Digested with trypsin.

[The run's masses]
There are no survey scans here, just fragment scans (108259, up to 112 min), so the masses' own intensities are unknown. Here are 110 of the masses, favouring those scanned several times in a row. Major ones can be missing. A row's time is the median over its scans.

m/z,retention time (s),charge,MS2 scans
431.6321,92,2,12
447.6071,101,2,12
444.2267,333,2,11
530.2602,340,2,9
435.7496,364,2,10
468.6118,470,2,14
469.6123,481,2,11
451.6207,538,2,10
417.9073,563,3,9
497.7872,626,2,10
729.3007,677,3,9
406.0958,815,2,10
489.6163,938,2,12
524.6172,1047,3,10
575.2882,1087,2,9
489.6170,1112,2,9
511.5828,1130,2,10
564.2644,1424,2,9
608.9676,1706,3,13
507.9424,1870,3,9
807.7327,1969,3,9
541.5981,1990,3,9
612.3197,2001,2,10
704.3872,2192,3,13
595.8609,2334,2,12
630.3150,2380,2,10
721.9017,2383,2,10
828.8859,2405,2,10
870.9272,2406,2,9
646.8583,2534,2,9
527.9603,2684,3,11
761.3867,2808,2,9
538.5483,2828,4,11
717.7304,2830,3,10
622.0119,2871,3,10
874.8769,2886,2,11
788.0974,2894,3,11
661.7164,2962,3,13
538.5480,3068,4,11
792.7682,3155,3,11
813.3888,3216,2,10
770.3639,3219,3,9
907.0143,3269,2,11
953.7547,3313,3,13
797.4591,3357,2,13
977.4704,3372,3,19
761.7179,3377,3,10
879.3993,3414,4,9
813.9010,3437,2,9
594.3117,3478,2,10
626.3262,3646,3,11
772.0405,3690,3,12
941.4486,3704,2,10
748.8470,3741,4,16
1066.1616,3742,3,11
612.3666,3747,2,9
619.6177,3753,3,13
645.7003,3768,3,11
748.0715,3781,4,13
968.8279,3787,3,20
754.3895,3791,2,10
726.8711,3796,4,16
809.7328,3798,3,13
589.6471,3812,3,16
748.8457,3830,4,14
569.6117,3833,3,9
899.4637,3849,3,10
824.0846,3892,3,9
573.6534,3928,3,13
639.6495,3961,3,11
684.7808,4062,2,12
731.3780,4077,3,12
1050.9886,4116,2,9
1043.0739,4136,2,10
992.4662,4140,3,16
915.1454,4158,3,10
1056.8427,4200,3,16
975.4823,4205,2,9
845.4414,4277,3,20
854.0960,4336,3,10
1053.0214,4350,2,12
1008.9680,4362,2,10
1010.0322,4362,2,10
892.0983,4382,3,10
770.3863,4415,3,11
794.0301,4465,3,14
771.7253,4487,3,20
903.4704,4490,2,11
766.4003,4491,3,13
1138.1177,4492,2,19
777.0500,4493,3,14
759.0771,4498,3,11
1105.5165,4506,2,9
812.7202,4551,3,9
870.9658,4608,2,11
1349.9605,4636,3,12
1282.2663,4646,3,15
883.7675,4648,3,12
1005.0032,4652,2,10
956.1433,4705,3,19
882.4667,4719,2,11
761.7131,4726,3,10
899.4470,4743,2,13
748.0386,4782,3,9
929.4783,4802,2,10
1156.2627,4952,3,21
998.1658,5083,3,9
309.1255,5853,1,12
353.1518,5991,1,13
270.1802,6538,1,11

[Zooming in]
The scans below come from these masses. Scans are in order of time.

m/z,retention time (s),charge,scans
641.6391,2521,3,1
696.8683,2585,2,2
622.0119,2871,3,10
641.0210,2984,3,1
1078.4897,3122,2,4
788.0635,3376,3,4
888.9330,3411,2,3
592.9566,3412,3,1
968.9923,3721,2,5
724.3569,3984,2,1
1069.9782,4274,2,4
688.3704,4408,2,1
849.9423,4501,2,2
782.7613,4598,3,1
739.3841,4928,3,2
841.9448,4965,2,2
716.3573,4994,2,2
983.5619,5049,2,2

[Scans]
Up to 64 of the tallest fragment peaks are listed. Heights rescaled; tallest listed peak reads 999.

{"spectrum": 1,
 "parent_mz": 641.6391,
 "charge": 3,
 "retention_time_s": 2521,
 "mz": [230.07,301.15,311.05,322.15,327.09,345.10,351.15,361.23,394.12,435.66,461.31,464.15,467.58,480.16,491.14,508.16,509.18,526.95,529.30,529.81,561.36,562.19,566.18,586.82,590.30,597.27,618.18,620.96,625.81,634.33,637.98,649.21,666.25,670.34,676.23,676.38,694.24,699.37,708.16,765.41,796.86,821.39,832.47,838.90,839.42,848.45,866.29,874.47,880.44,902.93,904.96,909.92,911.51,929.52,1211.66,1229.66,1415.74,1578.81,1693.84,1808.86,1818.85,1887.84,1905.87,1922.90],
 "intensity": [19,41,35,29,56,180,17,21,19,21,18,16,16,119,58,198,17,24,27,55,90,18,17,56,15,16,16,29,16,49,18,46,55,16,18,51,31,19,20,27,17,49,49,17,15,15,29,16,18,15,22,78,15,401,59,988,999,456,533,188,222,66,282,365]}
Annotation: y5 (561.36), y6 (676.38), y8 (832.47), y9 (929.52), y10 2+ (529.30), y11 2+ (586.82), y12 (1229.66), y13 (1415.74), y14 (1578.81), y15 (1693.84), y16 (1808.86), b2 (230.07), b3 (345.10), b4 (508.16), b5 (694.24), b7 (866.29), y9-H2O (911.51), y12-H2O (1211.66), y13-H2O 2+ (699.37), y15-NH3 2+ (838.90), b3-H2O (327.09), b4-NH3 (491.14), b5-H2O (676.23), a5 (666.25), precursor (1922.90), int(GDK) (301.15), int(DDY) (394.12)
Assignment: NDDYWGDKPGVDTVTIK
Conf.: very strong, 99%
Also possible: none found

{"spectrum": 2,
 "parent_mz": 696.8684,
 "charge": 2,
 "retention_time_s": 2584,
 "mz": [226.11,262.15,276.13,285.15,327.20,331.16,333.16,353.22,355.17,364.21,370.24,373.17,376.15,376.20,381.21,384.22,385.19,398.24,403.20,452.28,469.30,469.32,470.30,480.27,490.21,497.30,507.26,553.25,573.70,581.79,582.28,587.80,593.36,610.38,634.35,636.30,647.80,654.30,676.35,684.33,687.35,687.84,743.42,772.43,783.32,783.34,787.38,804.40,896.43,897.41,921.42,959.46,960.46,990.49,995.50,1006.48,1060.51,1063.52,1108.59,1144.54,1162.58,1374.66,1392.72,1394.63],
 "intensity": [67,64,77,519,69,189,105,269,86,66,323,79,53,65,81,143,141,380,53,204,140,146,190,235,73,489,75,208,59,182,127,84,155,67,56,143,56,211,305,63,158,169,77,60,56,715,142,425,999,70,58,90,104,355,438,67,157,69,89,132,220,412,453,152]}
Annotation: y4 (553.25), y5 (654.30), y6 (783.34), y7 (896.43), y8 (995.50), y9 (1108.59), b3 (285.15), b4 (398.24), b5 (497.30), b6 (610.38), y3-NH3 (373.17), y5-H2O (636.30), b4-NH3 (381.21), b5-NH3 (480.27), b6-NH3 (593.36), a4 (370.24), precursor (1392.72), int(NLV) (327.20)
Assignment: LGNLVIETYENK
Conf.: very strong, 99%
Also possible: none found

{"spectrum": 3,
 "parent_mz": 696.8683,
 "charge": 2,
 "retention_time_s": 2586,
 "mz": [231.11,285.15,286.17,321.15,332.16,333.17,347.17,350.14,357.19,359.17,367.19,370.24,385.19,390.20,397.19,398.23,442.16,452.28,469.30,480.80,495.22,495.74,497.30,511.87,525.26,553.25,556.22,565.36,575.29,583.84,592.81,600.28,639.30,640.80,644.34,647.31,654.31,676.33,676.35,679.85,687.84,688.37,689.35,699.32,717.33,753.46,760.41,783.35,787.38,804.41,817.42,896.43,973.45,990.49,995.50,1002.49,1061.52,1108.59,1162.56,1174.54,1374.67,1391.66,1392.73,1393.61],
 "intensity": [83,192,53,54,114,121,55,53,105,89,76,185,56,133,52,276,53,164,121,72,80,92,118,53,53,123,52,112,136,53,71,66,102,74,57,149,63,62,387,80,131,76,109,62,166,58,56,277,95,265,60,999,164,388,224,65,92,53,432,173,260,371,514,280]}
Same precursor as scan 2 and at about the same time. The peaks in common include that scan's b4, b5, y4, y5, y6, y7, y8 and y9.
Annotation: y3 (390.20), y4 (553.25), y5 (654.31), y6 (783.35), y7 (896.43), y8 (995.50), y9 (1108.59), b3 (285.15), b4 (398.23), b5 (497.30), a4 (370.24), precursor-NH3 2+ (688.37), precursor (1392.73)
Assignment: LGNLVIETYENK
Conf.: very strong, 99%
Also possible: none found

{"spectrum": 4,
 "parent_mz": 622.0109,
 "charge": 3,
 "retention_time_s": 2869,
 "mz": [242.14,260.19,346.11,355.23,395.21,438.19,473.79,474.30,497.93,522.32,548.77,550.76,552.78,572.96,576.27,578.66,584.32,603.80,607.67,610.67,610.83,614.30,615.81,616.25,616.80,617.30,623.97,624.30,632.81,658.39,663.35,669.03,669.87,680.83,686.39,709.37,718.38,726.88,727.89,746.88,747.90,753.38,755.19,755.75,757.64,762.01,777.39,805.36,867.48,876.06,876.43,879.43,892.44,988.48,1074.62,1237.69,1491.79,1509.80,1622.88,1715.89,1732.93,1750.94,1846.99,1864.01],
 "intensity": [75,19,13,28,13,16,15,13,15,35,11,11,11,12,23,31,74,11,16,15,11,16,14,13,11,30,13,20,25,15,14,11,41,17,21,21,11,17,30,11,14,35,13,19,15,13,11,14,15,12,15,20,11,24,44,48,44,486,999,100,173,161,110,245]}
Annotation: y2 (260.19), y4 (522.32), y9 (1074.62), y10 (1237.69), y11 2+ (669.87), y12 2+ (726.88), y13 (1509.80), y14 (1622.88), y15 (1750.94), y15 3+ (584.32), b2 (242.14), b3 (355.23), b13 2+ (753.38), y10-NH3 2+ (610.83), y12-NH3 2+ (718.38), y13-H2O (1491.79), y13-NH3 2+ (746.88), y15-H2O (1732.93), y15-NH3 2+ (867.48), b12-NH3 2+ (663.35), precursor (1864.01)
Assignment: IQIGNTYEGRPIYVLK
Conf.: very strong, 99%
Also possible: none found

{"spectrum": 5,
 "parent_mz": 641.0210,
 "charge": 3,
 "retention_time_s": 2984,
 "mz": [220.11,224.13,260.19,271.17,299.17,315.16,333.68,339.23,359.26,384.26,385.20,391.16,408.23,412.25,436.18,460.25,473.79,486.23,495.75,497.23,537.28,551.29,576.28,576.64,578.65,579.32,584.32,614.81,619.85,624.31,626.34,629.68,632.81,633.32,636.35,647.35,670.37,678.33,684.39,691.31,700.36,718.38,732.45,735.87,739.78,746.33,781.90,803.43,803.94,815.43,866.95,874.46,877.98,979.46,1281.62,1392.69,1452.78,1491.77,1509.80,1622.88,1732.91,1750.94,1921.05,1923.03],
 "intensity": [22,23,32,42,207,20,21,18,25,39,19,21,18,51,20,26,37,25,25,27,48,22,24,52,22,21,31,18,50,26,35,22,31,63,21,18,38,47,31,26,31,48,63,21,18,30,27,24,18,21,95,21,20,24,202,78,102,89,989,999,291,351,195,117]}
Against scan 4, this peptide measures about 57.03 Da heavier. The peaks in common include that scan's y2, y13, y14, y15 and y15 3+. Moved by the same mass, divided by the ion's charge: scan 4's b2 to 299.17, b3 to 412.25, b13 2+ to 781.90.
Annotation: y2 (260.19), y3 (359.26), y6 (732.45), y12 (1452.78), y13 (1509.80), y14 (1622.88), y15 (1750.94), y15 3+ (584.32), b2 (299.17), b3 (412.25), b12 2+ (700.36), b13 2+ (781.90), y12-NH3 2+ (718.38), y13-H2O (1491.77), y14-NH3 2+ (803.43), y15-H2O (1732.91), y15-H2O 2+ (866.95), a2 (271.17), a3 (384.26), precursor (1921.05), int(GNTY) (436.18)
Assignment: (cam)-IQIGNTYEGRPIYVLK
Conf.: moderate, 80%
Also possible: none found

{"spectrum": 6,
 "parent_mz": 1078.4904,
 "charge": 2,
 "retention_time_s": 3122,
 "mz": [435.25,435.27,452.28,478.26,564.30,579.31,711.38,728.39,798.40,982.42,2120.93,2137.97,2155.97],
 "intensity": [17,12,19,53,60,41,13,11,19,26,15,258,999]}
Annotation: y4 (478.26), y5 (579.31), y9 (982.42), b4 (452.28), b6 (728.39), b4-NH3 (435.25), b5-NH3 (564.30), b7-NH3 (798.40)
Assignment: QPLLEFSGAC(cam)AGC(cam)GETPYAK
Conf.: strong, 90%
Also possible: none found

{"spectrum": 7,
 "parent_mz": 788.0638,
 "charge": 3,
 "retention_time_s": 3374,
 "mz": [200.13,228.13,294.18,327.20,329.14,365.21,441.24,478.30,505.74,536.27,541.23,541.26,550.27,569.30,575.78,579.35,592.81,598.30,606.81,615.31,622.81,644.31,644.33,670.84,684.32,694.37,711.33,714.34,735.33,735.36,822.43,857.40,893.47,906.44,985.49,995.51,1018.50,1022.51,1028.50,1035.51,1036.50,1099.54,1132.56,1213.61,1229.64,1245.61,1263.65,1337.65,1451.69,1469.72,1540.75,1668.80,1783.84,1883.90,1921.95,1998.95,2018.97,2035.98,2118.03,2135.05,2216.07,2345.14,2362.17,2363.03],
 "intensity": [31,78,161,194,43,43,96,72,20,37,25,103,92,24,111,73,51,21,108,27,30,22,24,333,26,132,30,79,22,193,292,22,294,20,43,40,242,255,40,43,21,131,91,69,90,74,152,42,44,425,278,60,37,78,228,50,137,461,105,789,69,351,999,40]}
Annotation: y2 (294.18), y3 (365.21), y4 (478.30), y5 (579.35), y6 (694.37), y7 (822.43), y8 (893.47), y9 (1022.51), y10 2+ (575.78), y11 (1263.65), y18 (1921.95), y19 (2035.98), y19 2+ (1018.50), y20 (2135.05), b2 (228.13), b3 (327.20), b4 (441.24), b6 (569.30), b7 (684.32), b10 (1028.50), b11 (1099.54), b11 2+ (550.27), b12 2+ (606.81), b13 2+ (670.84), b14 (1469.72), b14 2+ (735.36), b15 (1540.75), b16 (1668.80), b17 (1783.84), b21 (2216.07), y10-H2O (1132.56), y19-NH3 (2018.97), y20-NH3 (2118.03), b10-H2O 2+ (505.74), b11-H2O 2+ (541.26), b12-NH3 2+ (598.30), b14-H2O (1451.69), a2 (200.13), precursor (2362.17), int(QEA) (329.14)
Assignment: NIVNGADKESALQEAQDTLAFK
Conf.: very strong, 99%
Also possible: none found

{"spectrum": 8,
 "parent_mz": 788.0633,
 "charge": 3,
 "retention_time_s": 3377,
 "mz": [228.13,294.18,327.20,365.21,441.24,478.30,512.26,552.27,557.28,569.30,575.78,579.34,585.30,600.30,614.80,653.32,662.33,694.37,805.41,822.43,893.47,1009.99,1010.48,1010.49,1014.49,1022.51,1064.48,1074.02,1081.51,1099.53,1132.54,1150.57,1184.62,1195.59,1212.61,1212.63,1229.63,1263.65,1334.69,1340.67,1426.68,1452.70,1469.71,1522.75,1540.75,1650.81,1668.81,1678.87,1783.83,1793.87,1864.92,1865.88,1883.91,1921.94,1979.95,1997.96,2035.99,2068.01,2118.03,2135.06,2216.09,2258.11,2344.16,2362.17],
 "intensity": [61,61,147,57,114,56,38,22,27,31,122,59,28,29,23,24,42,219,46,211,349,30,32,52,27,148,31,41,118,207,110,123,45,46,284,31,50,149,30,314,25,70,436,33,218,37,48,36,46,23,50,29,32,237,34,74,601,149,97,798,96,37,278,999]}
Same precursor as scan 7 and at about the same time. The peaks in common include that scan's y7, y8, y9, y10 2+, y11, y18, y19 and y20.
Annotation: y2 (294.18), y3 (365.21), y4 (478.30), y5 (579.34), y6 (694.37), y7 (822.43), y8 (893.47), y9 (1022.51), y10 (1150.57), y10 2+ (575.78), y11 (1263.65), y12 (1334.69), y15 (1678.87), y16 (1793.87), y17 (1864.92), y18 (1921.94), y19 (2035.99), y20 (2135.06), b2 (228.13), b3 (327.20), b4 (441.24), b6 (569.30), b11 (1099.53), b12 (1212.63), b13 (1340.67), b14 (1469.71), b15 (1540.75), b16 (1668.81), b17 (1783.83), b19 (1997.96), b21 (2216.09), y7-NH3 (805.41), y10-H2O (1132.54), y19-NH3 2+ (1009.99), y20-NH3 (2118.03), b6-NH3 (552.27), b10-H2O (1010.49), b11-H2O (1081.51), b12-NH3 (1195.59), b13-NH3 2+ (662.33), b14-NH3 (1452.70), b15-H2O (1522.75), b16-H2O (1650.81), b19-H2O (1979.95), a12 (1184.62), precursor (2362.17)
Assignment: NIVNGADKESALQEAQDTLAFK
Conf.: very strong, 99%
Also possible: none found

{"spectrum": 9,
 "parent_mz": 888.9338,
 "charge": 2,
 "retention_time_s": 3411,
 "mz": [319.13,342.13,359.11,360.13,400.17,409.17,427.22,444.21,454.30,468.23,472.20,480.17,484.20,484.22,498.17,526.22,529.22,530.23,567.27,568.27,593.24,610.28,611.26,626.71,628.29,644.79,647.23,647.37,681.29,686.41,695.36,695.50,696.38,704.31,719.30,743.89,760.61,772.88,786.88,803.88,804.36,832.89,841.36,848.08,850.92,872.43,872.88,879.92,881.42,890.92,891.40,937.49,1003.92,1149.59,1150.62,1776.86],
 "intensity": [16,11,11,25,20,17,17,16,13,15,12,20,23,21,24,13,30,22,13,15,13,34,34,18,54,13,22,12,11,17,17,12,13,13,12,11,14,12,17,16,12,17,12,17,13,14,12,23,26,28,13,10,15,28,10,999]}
Annotation: y5 (567.27), y6 (695.36), y8 (937.49), y10 (1149.59), y14 2+ (803.88), b4 (400.17), b5 (529.22), b6 (628.29), b6-H2O (610.28), b6-NH3 (611.26), precursor-H2O 2+ (879.92)
Assignment: GLDNEVPDELKDAFSK
Conf.: strong, 85%
Also possible: none found

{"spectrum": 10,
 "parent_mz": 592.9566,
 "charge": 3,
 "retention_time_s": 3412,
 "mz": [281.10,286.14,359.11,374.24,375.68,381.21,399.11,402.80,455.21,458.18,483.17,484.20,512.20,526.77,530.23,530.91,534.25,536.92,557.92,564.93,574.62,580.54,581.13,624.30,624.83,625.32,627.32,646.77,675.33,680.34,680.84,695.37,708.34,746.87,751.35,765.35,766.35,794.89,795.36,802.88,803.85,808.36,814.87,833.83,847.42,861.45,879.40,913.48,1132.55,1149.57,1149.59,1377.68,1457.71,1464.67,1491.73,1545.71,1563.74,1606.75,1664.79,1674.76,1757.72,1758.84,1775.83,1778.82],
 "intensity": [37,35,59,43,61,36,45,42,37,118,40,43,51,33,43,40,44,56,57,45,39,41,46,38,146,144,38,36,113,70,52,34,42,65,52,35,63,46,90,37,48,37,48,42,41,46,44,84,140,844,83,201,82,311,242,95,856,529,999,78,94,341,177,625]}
Annotation: y3 (381.21), y6 (695.37), y9 2+ (526.77), y10 (1149.59), y11 2+ (624.83), y12 (1377.68), y13 (1491.73), y14 (1606.75), b3 (286.14), y10-NH3 (1132.55), y12-H2O 2+ (680.34), y12-NH3 2+ (680.84), y14-NH3 2+ (795.36), b5-NH3 (512.20), int(PDEL) (455.21)
Assignment: GLDNEVPDELKDAFSK
Conf.: very strong, 99%
Also possible: none found

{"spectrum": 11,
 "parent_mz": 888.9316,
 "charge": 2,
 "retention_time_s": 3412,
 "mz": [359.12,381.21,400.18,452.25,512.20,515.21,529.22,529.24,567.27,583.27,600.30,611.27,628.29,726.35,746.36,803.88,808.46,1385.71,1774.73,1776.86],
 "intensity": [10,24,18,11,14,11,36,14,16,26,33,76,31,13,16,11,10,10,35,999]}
The same precursor as scan 9 and at about the same time. Recurring here: that scan's b4, b5, b6, y5 and y14 2+.
Annotation: y3 (381.21), y4 (452.25), y5 (567.27), y7 (808.46), y13 2+ (746.36), y14 2+ (803.88), b4 (400.18), b5 (529.22), b6 (628.29), b5-NH3 (512.20), b6-NH3 (611.27), a6 (600.30), precursor (1776.86)
Assignment: GLDNEVPDELKDAFSK
Conf.: very strong, 99%
Also possible: none found

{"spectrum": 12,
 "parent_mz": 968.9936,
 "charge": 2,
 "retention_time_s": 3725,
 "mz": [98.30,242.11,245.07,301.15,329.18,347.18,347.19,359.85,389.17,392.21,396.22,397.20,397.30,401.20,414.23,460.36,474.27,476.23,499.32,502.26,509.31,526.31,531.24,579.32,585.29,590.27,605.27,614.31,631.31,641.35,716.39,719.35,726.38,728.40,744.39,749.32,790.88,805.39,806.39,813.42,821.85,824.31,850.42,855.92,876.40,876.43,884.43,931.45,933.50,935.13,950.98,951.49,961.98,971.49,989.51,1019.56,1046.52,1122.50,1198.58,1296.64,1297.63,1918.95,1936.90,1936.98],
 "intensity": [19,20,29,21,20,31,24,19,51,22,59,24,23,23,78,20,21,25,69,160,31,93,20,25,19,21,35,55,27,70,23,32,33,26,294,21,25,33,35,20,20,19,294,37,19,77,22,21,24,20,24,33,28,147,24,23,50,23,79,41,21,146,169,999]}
Annotation: y3 (347.19), y4 (476.23), y5 (605.27), y7 (805.39), y8 (876.43), y9 (989.51), y10 (1046.52), y12 (1296.64), b4 (414.23), b6 (641.35), b7 (728.40), y3-H2O (329.18), y9-H2O (971.49), b4-H2O (396.22), b4-NH3 (397.20), b5-H2O (509.31), b9-NH3 (931.45), precursor (1936.98)
Assignment: INSVLNSYGIASIEEAEK
Conf.: very strong, 99%
Also possible: none found

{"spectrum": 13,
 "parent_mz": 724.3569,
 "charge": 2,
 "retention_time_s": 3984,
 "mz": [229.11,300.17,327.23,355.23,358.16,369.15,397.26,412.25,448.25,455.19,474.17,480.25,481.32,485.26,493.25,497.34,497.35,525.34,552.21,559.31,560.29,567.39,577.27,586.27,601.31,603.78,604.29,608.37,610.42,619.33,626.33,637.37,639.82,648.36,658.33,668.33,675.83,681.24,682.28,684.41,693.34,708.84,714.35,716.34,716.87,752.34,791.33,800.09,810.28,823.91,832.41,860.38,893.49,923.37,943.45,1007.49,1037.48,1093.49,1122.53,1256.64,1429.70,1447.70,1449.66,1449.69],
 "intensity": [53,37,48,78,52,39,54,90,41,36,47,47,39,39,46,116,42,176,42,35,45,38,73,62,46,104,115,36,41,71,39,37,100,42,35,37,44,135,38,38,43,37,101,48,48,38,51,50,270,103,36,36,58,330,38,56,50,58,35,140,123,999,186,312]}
Annotation: y4 (552.21), y5 (681.24), y6 (810.28), y7 (923.37), y9 (1093.49), y10 2+ (603.78), b4 (355.23), b5 (412.25), b6 (525.34), a6 (497.34), precursor (1447.70)
Assignment: AGLLGLLEEM(ox)RDD
Conf.: very strong, 99%
Also possible: none found

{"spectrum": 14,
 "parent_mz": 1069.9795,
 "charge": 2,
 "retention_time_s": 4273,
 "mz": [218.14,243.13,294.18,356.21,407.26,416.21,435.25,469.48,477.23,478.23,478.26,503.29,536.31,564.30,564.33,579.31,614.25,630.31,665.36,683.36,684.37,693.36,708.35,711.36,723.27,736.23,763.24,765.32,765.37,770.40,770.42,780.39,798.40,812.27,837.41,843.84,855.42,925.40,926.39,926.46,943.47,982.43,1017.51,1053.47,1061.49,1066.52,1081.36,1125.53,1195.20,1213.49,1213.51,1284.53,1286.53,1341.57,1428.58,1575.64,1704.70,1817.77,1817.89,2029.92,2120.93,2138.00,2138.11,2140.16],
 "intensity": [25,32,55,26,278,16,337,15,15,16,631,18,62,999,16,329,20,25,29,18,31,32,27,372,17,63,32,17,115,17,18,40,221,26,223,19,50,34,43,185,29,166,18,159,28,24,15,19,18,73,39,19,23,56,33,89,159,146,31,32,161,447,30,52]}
Relative to scan 6, the neutral mass is about 17.02 Da lighter. The peaks in common include that scan's y4, y5 and y9. Moved by the same mass: scan 6's b4 to 435.25, b6 to 711.36.
Annotation: y4 (478.26), y5 (579.31), y6 (708.35), y7 (765.37), y8 (925.40), y9 (982.43), y10 (1053.47), y11 (1213.49), y12 (1284.53), y13 (1341.57), y14 (1428.58), y15 (1575.64), y16 (1704.70), y17 (1817.77), b4 (435.25), b5 (564.30), b6 (711.36), b7 (798.40), b8 (855.42), b9 (926.46), y16-H2O 2+ (843.84), b6-H2O (693.36), b7-H2O (780.39), b8-H2O (837.41), a3 (294.18), a5 (536.31), int(LEFS) (477.23)
Assignment: (pyro)-QPLLEFSGAC(cam)AGC(cam)GETPYAK
Conf.: very strong, 99%
Also possible: none found

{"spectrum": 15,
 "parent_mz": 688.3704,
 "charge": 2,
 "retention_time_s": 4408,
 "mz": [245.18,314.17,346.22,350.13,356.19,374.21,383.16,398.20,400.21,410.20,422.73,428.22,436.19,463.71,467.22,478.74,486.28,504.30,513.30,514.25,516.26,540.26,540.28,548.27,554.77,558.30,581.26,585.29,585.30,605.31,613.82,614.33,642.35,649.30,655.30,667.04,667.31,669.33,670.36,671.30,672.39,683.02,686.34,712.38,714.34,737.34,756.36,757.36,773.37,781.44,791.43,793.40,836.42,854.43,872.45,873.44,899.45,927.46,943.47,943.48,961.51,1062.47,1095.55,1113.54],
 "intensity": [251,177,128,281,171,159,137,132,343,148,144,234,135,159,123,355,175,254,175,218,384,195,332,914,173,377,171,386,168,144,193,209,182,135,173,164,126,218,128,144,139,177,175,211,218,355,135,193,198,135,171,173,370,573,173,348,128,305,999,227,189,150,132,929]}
Annotation: y2 (245.18), y5 (504.30), y8 (791.43), b4 (400.21), b5 (514.25), b6 (585.30), b7 (686.34), b8 (773.37), b9 (872.45), b10 (943.48), y5-H2O (486.28), y7-H2O (672.39), b7-NH3 (669.33), b8-NH3 (756.36), b9-H2O (854.43), b12-H2O (1113.54), int(LQN) (356.19)
Assignment: SALQNATSVASTLL
Conf.: very strong, 99%
Also possible: none found

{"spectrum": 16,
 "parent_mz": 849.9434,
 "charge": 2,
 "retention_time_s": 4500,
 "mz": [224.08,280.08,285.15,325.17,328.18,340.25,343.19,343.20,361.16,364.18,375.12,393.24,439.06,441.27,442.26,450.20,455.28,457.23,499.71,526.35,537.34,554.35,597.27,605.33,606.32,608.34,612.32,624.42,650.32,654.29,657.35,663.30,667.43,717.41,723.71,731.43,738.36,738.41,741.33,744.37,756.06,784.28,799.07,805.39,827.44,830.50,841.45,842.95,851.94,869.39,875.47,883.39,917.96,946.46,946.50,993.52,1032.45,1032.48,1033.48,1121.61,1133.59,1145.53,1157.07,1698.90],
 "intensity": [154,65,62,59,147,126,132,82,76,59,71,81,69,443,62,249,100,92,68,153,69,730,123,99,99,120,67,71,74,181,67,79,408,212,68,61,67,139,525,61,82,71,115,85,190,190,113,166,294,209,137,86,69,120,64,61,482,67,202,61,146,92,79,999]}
Annotation: y4 (450.20), y5 (597.27), y6 (654.29), y7 (741.33), y8 (869.39), y9 (1032.45), y10 (1145.53), b4 (441.27), b5 (554.35), b6 (667.43), b7 (830.50), y8-CH4SO (805.39), int(IVD) (328.18)
Assignment: LIVDLIYQSGFAGM(ox)R
Conf.: very strong, 99%
Also possible: none found

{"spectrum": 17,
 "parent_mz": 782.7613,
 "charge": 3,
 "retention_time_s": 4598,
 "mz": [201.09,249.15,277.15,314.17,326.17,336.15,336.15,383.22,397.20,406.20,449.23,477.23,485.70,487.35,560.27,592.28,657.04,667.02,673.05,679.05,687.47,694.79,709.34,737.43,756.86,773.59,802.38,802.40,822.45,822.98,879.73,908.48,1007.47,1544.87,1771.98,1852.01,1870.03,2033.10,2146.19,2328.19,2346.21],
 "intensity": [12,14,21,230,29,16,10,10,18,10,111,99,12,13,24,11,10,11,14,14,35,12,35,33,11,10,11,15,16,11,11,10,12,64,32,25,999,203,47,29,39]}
Annotation: y6 (687.47), y13 2+ (737.43), y14 (1544.87), y17 (1870.03), y18 (2033.10), y19 (2146.19), b3 (314.17), b4 (477.23), b7 (802.40), y17-H2O (1852.01), int(ELY) (406.20)
Assignment: AELYPEVAPNTVNNFISLVKK
Conf.: strong, 90%
Also possible: none found

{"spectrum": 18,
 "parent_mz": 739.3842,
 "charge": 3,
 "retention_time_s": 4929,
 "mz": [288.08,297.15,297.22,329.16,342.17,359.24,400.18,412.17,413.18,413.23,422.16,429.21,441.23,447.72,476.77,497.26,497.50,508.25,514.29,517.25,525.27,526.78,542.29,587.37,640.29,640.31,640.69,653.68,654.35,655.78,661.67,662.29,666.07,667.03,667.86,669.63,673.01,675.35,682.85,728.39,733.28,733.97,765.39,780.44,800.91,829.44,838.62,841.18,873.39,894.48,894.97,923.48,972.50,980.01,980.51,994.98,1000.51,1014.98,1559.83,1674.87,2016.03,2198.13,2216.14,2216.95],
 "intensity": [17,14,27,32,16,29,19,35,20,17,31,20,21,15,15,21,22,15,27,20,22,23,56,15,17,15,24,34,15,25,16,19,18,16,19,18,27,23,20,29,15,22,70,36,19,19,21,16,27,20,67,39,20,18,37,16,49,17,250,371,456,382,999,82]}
Annotation: y3 (359.24), y7 (765.39), y12 2+ (675.35), y14 (1559.83), y15 (1674.87), y16 2+ (894.48), y18 2+ (980.01), y18 3+ (653.68), y19 (2016.03), b5 (429.21), b6 (542.29), b6-NH3 (525.27), b7-NH3 (640.29), precursor (2216.14), int(LGNG) (342.17), int(NGID) (400.18), y18 2+ M+1 (980.51)
Assignment: SLGNGIDPLEVIDKYGADALR
Conf.: strong, 90%
Also possible: none found

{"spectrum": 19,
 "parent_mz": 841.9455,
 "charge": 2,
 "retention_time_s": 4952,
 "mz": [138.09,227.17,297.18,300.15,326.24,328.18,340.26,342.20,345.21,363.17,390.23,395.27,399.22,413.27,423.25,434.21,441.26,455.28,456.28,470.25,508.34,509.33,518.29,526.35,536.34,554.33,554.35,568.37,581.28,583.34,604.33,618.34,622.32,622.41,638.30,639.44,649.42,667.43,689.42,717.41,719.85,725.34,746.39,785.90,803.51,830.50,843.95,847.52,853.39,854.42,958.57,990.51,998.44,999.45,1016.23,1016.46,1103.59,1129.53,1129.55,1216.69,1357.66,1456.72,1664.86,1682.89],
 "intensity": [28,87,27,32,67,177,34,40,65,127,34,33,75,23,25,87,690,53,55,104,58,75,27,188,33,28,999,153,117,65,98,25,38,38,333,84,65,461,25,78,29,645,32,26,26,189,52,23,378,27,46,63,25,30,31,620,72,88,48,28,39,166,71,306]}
Against scan 16, the neutral mass is about 16.00 Da lighter. The peaks in common include that scan's b4, b5, b6 and b7. Shifted by that mass: scan 16's y4 to 434.21, y5 to 581.28, y6 to 638.30, y7 to 725.34, y8 to 853.39.
Annotation: y3 (363.17), y4 (434.21), y5 (581.28), y6 (638.30), y7 (725.34), y8 (853.39), y9 (1016.46), y10 (1129.55), y12 (1357.66), y13 (1456.72), b2 (227.17), b3 (326.24), b4 (441.26), b5 (554.35), b6 (667.43), b7 (830.50), b8 (958.57), y9-H2O (998.44), y9-NH3 (999.45), y13-H2O 2+ (719.85), b4-H2O (423.25), b5-H2O (536.34), b6-H2O (649.42), a4 (413.27), a5 (526.35), a6 (639.44), precursor (1682.89), int(DLI) (342.20), int(LIY) (390.23), int(LIYQ) (518.29)
Assignment: LIVDLIYQSGFAGMR
Conf.: very strong, 99%
Also possible: none found

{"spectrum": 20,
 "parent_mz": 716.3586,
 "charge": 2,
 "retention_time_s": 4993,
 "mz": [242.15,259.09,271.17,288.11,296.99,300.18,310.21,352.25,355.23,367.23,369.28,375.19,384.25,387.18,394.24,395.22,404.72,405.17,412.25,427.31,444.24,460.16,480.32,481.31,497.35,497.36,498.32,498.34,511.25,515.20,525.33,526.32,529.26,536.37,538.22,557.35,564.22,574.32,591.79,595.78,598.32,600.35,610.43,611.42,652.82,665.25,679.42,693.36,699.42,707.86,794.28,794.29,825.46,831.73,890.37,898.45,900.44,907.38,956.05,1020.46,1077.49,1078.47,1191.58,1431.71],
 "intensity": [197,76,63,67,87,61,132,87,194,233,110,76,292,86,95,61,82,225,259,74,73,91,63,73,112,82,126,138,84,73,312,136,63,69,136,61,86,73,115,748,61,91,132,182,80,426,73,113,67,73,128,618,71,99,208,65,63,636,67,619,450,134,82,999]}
Against scan 13, this peptide measures about 16.00 Da lighter. Recurring here: scan 13's b4, b5 and b6. Shifted by that mass, divided by the ion's charge: scan 13's y5 to 665.25, y6 to 794.29, y7 to 907.38, y9 to 1077.49, y10 2+ to 595.78.
Annotation: y3 (405.17), y5 (665.25), y6 (794.29), y7 (907.38), y8 (1020.46), y9 (1077.49), y10 2+ (595.78), b3 (242.15), b4 (355.23), b5 (412.25), b6 (525.33), b5-H2O (394.24), precursor (1431.71)
Assignment: AGLLGLLEEMRDD
Conf.: very strong, 99%
Also possible: none found

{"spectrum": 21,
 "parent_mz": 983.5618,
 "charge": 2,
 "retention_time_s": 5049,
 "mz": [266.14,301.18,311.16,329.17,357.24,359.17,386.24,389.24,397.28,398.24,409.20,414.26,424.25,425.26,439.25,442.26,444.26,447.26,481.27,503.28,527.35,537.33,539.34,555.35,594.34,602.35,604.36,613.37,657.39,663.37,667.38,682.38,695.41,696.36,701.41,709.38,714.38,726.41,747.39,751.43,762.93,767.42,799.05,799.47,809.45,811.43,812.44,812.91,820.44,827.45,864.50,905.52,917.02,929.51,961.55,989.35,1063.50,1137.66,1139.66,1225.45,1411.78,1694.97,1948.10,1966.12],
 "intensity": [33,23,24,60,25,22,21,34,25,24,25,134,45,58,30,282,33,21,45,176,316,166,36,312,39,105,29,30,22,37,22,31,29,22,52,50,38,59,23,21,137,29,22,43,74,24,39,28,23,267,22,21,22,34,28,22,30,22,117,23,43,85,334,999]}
Annotation: y5 (602.35), y6 (701.41), y8 (929.51), y10 (1139.66), y13 (1411.78), y14 2+ (762.93), y16 (1694.97), b4 (329.17), b5 (442.26), b6 (555.35), b8 (726.41), b9 (827.45), y7-H2O (812.44), b5-H2O (424.25), b6-H2O (537.33), b8-NH3 (709.38), b9-H2O (809.45), a6 (527.35), int(LGLI) (397.28), int(PLVE) (439.25)
Assignment: GTLGLIGNTPLVEVINVEK
Conf.: strong, 90%
Also possible: none found

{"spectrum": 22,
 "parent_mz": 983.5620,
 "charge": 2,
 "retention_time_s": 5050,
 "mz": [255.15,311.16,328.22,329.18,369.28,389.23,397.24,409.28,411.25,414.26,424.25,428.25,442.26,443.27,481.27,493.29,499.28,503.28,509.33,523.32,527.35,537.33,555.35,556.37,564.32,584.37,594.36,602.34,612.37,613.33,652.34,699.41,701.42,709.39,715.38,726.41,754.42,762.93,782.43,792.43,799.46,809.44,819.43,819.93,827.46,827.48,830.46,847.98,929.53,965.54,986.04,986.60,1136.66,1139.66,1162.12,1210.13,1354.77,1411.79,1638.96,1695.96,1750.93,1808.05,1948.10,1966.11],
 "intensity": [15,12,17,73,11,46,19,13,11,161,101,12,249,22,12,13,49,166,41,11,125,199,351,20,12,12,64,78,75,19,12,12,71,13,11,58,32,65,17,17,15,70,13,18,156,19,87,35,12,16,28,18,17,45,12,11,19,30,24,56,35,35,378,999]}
The same precursor as scan 21 and at about the same time. The peaks in common include scan 21's b8, b9, y5, y6, y8, y10, y13 and y14 2+.
Annotation: y5 (602.34), y6 (701.42), y7 (830.46), y8 (929.53), y10 (1139.66), y12 (1354.77), y13 (1411.79), y14 2+ (762.93), y16 2+ (847.98), y17 (1808.05), b4 (329.18), b5 (442.26), b6 (555.35), b7 (612.37), b8 (726.41), b9 (827.46), b12 (1136.66), y14-NH3 2+ (754.42), b6-H2O (537.33), b7-H2O (594.36), b8-NH3 (709.39), b9-H2O (809.44), a6 (527.35), precursor (1966.11)
Assignment: GTLGLIGNTPLVEVINVEK
Conf.: very strong, 99%
Also possible: none found

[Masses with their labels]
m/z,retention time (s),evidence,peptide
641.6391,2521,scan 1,NDDYWGDKPGVDTVTIK
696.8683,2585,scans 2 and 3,LGNLVIETYENK
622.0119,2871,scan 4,IQIGNTYEGRPIYVLK
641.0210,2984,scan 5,(cam)-IQIGNTYEGRPIYVLK (uncertain)
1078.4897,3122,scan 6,QPLLEFSGAC(cam)AGC(cam)GETPYAK
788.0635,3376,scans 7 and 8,NIVNGADKESALQEAQDTLAFK
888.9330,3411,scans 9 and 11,GLDNEVPDELKDAFSK
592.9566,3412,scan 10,GLDNEVPDELKDAFSK
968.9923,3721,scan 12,INSVLNSYGIASIEEAEK
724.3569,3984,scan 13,AGLLGLLEEM(ox)RDD
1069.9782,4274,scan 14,(pyro)-QPLLEFSGAC(cam)AGC(cam)GETPYAK
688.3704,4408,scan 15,SALQNATSVASTLL
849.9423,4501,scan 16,LIVDLIYQSGFAGM(ox)R
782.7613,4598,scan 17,AELYPEVAPNTVNNFISLVKK
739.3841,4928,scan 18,SLGNGIDPLEVIDKYGADALR
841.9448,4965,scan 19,LIVDLIYQSGFAGMR
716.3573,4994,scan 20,AGLLGLLEEMRDD
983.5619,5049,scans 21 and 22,GTLGLIGNTPLVEVINVEK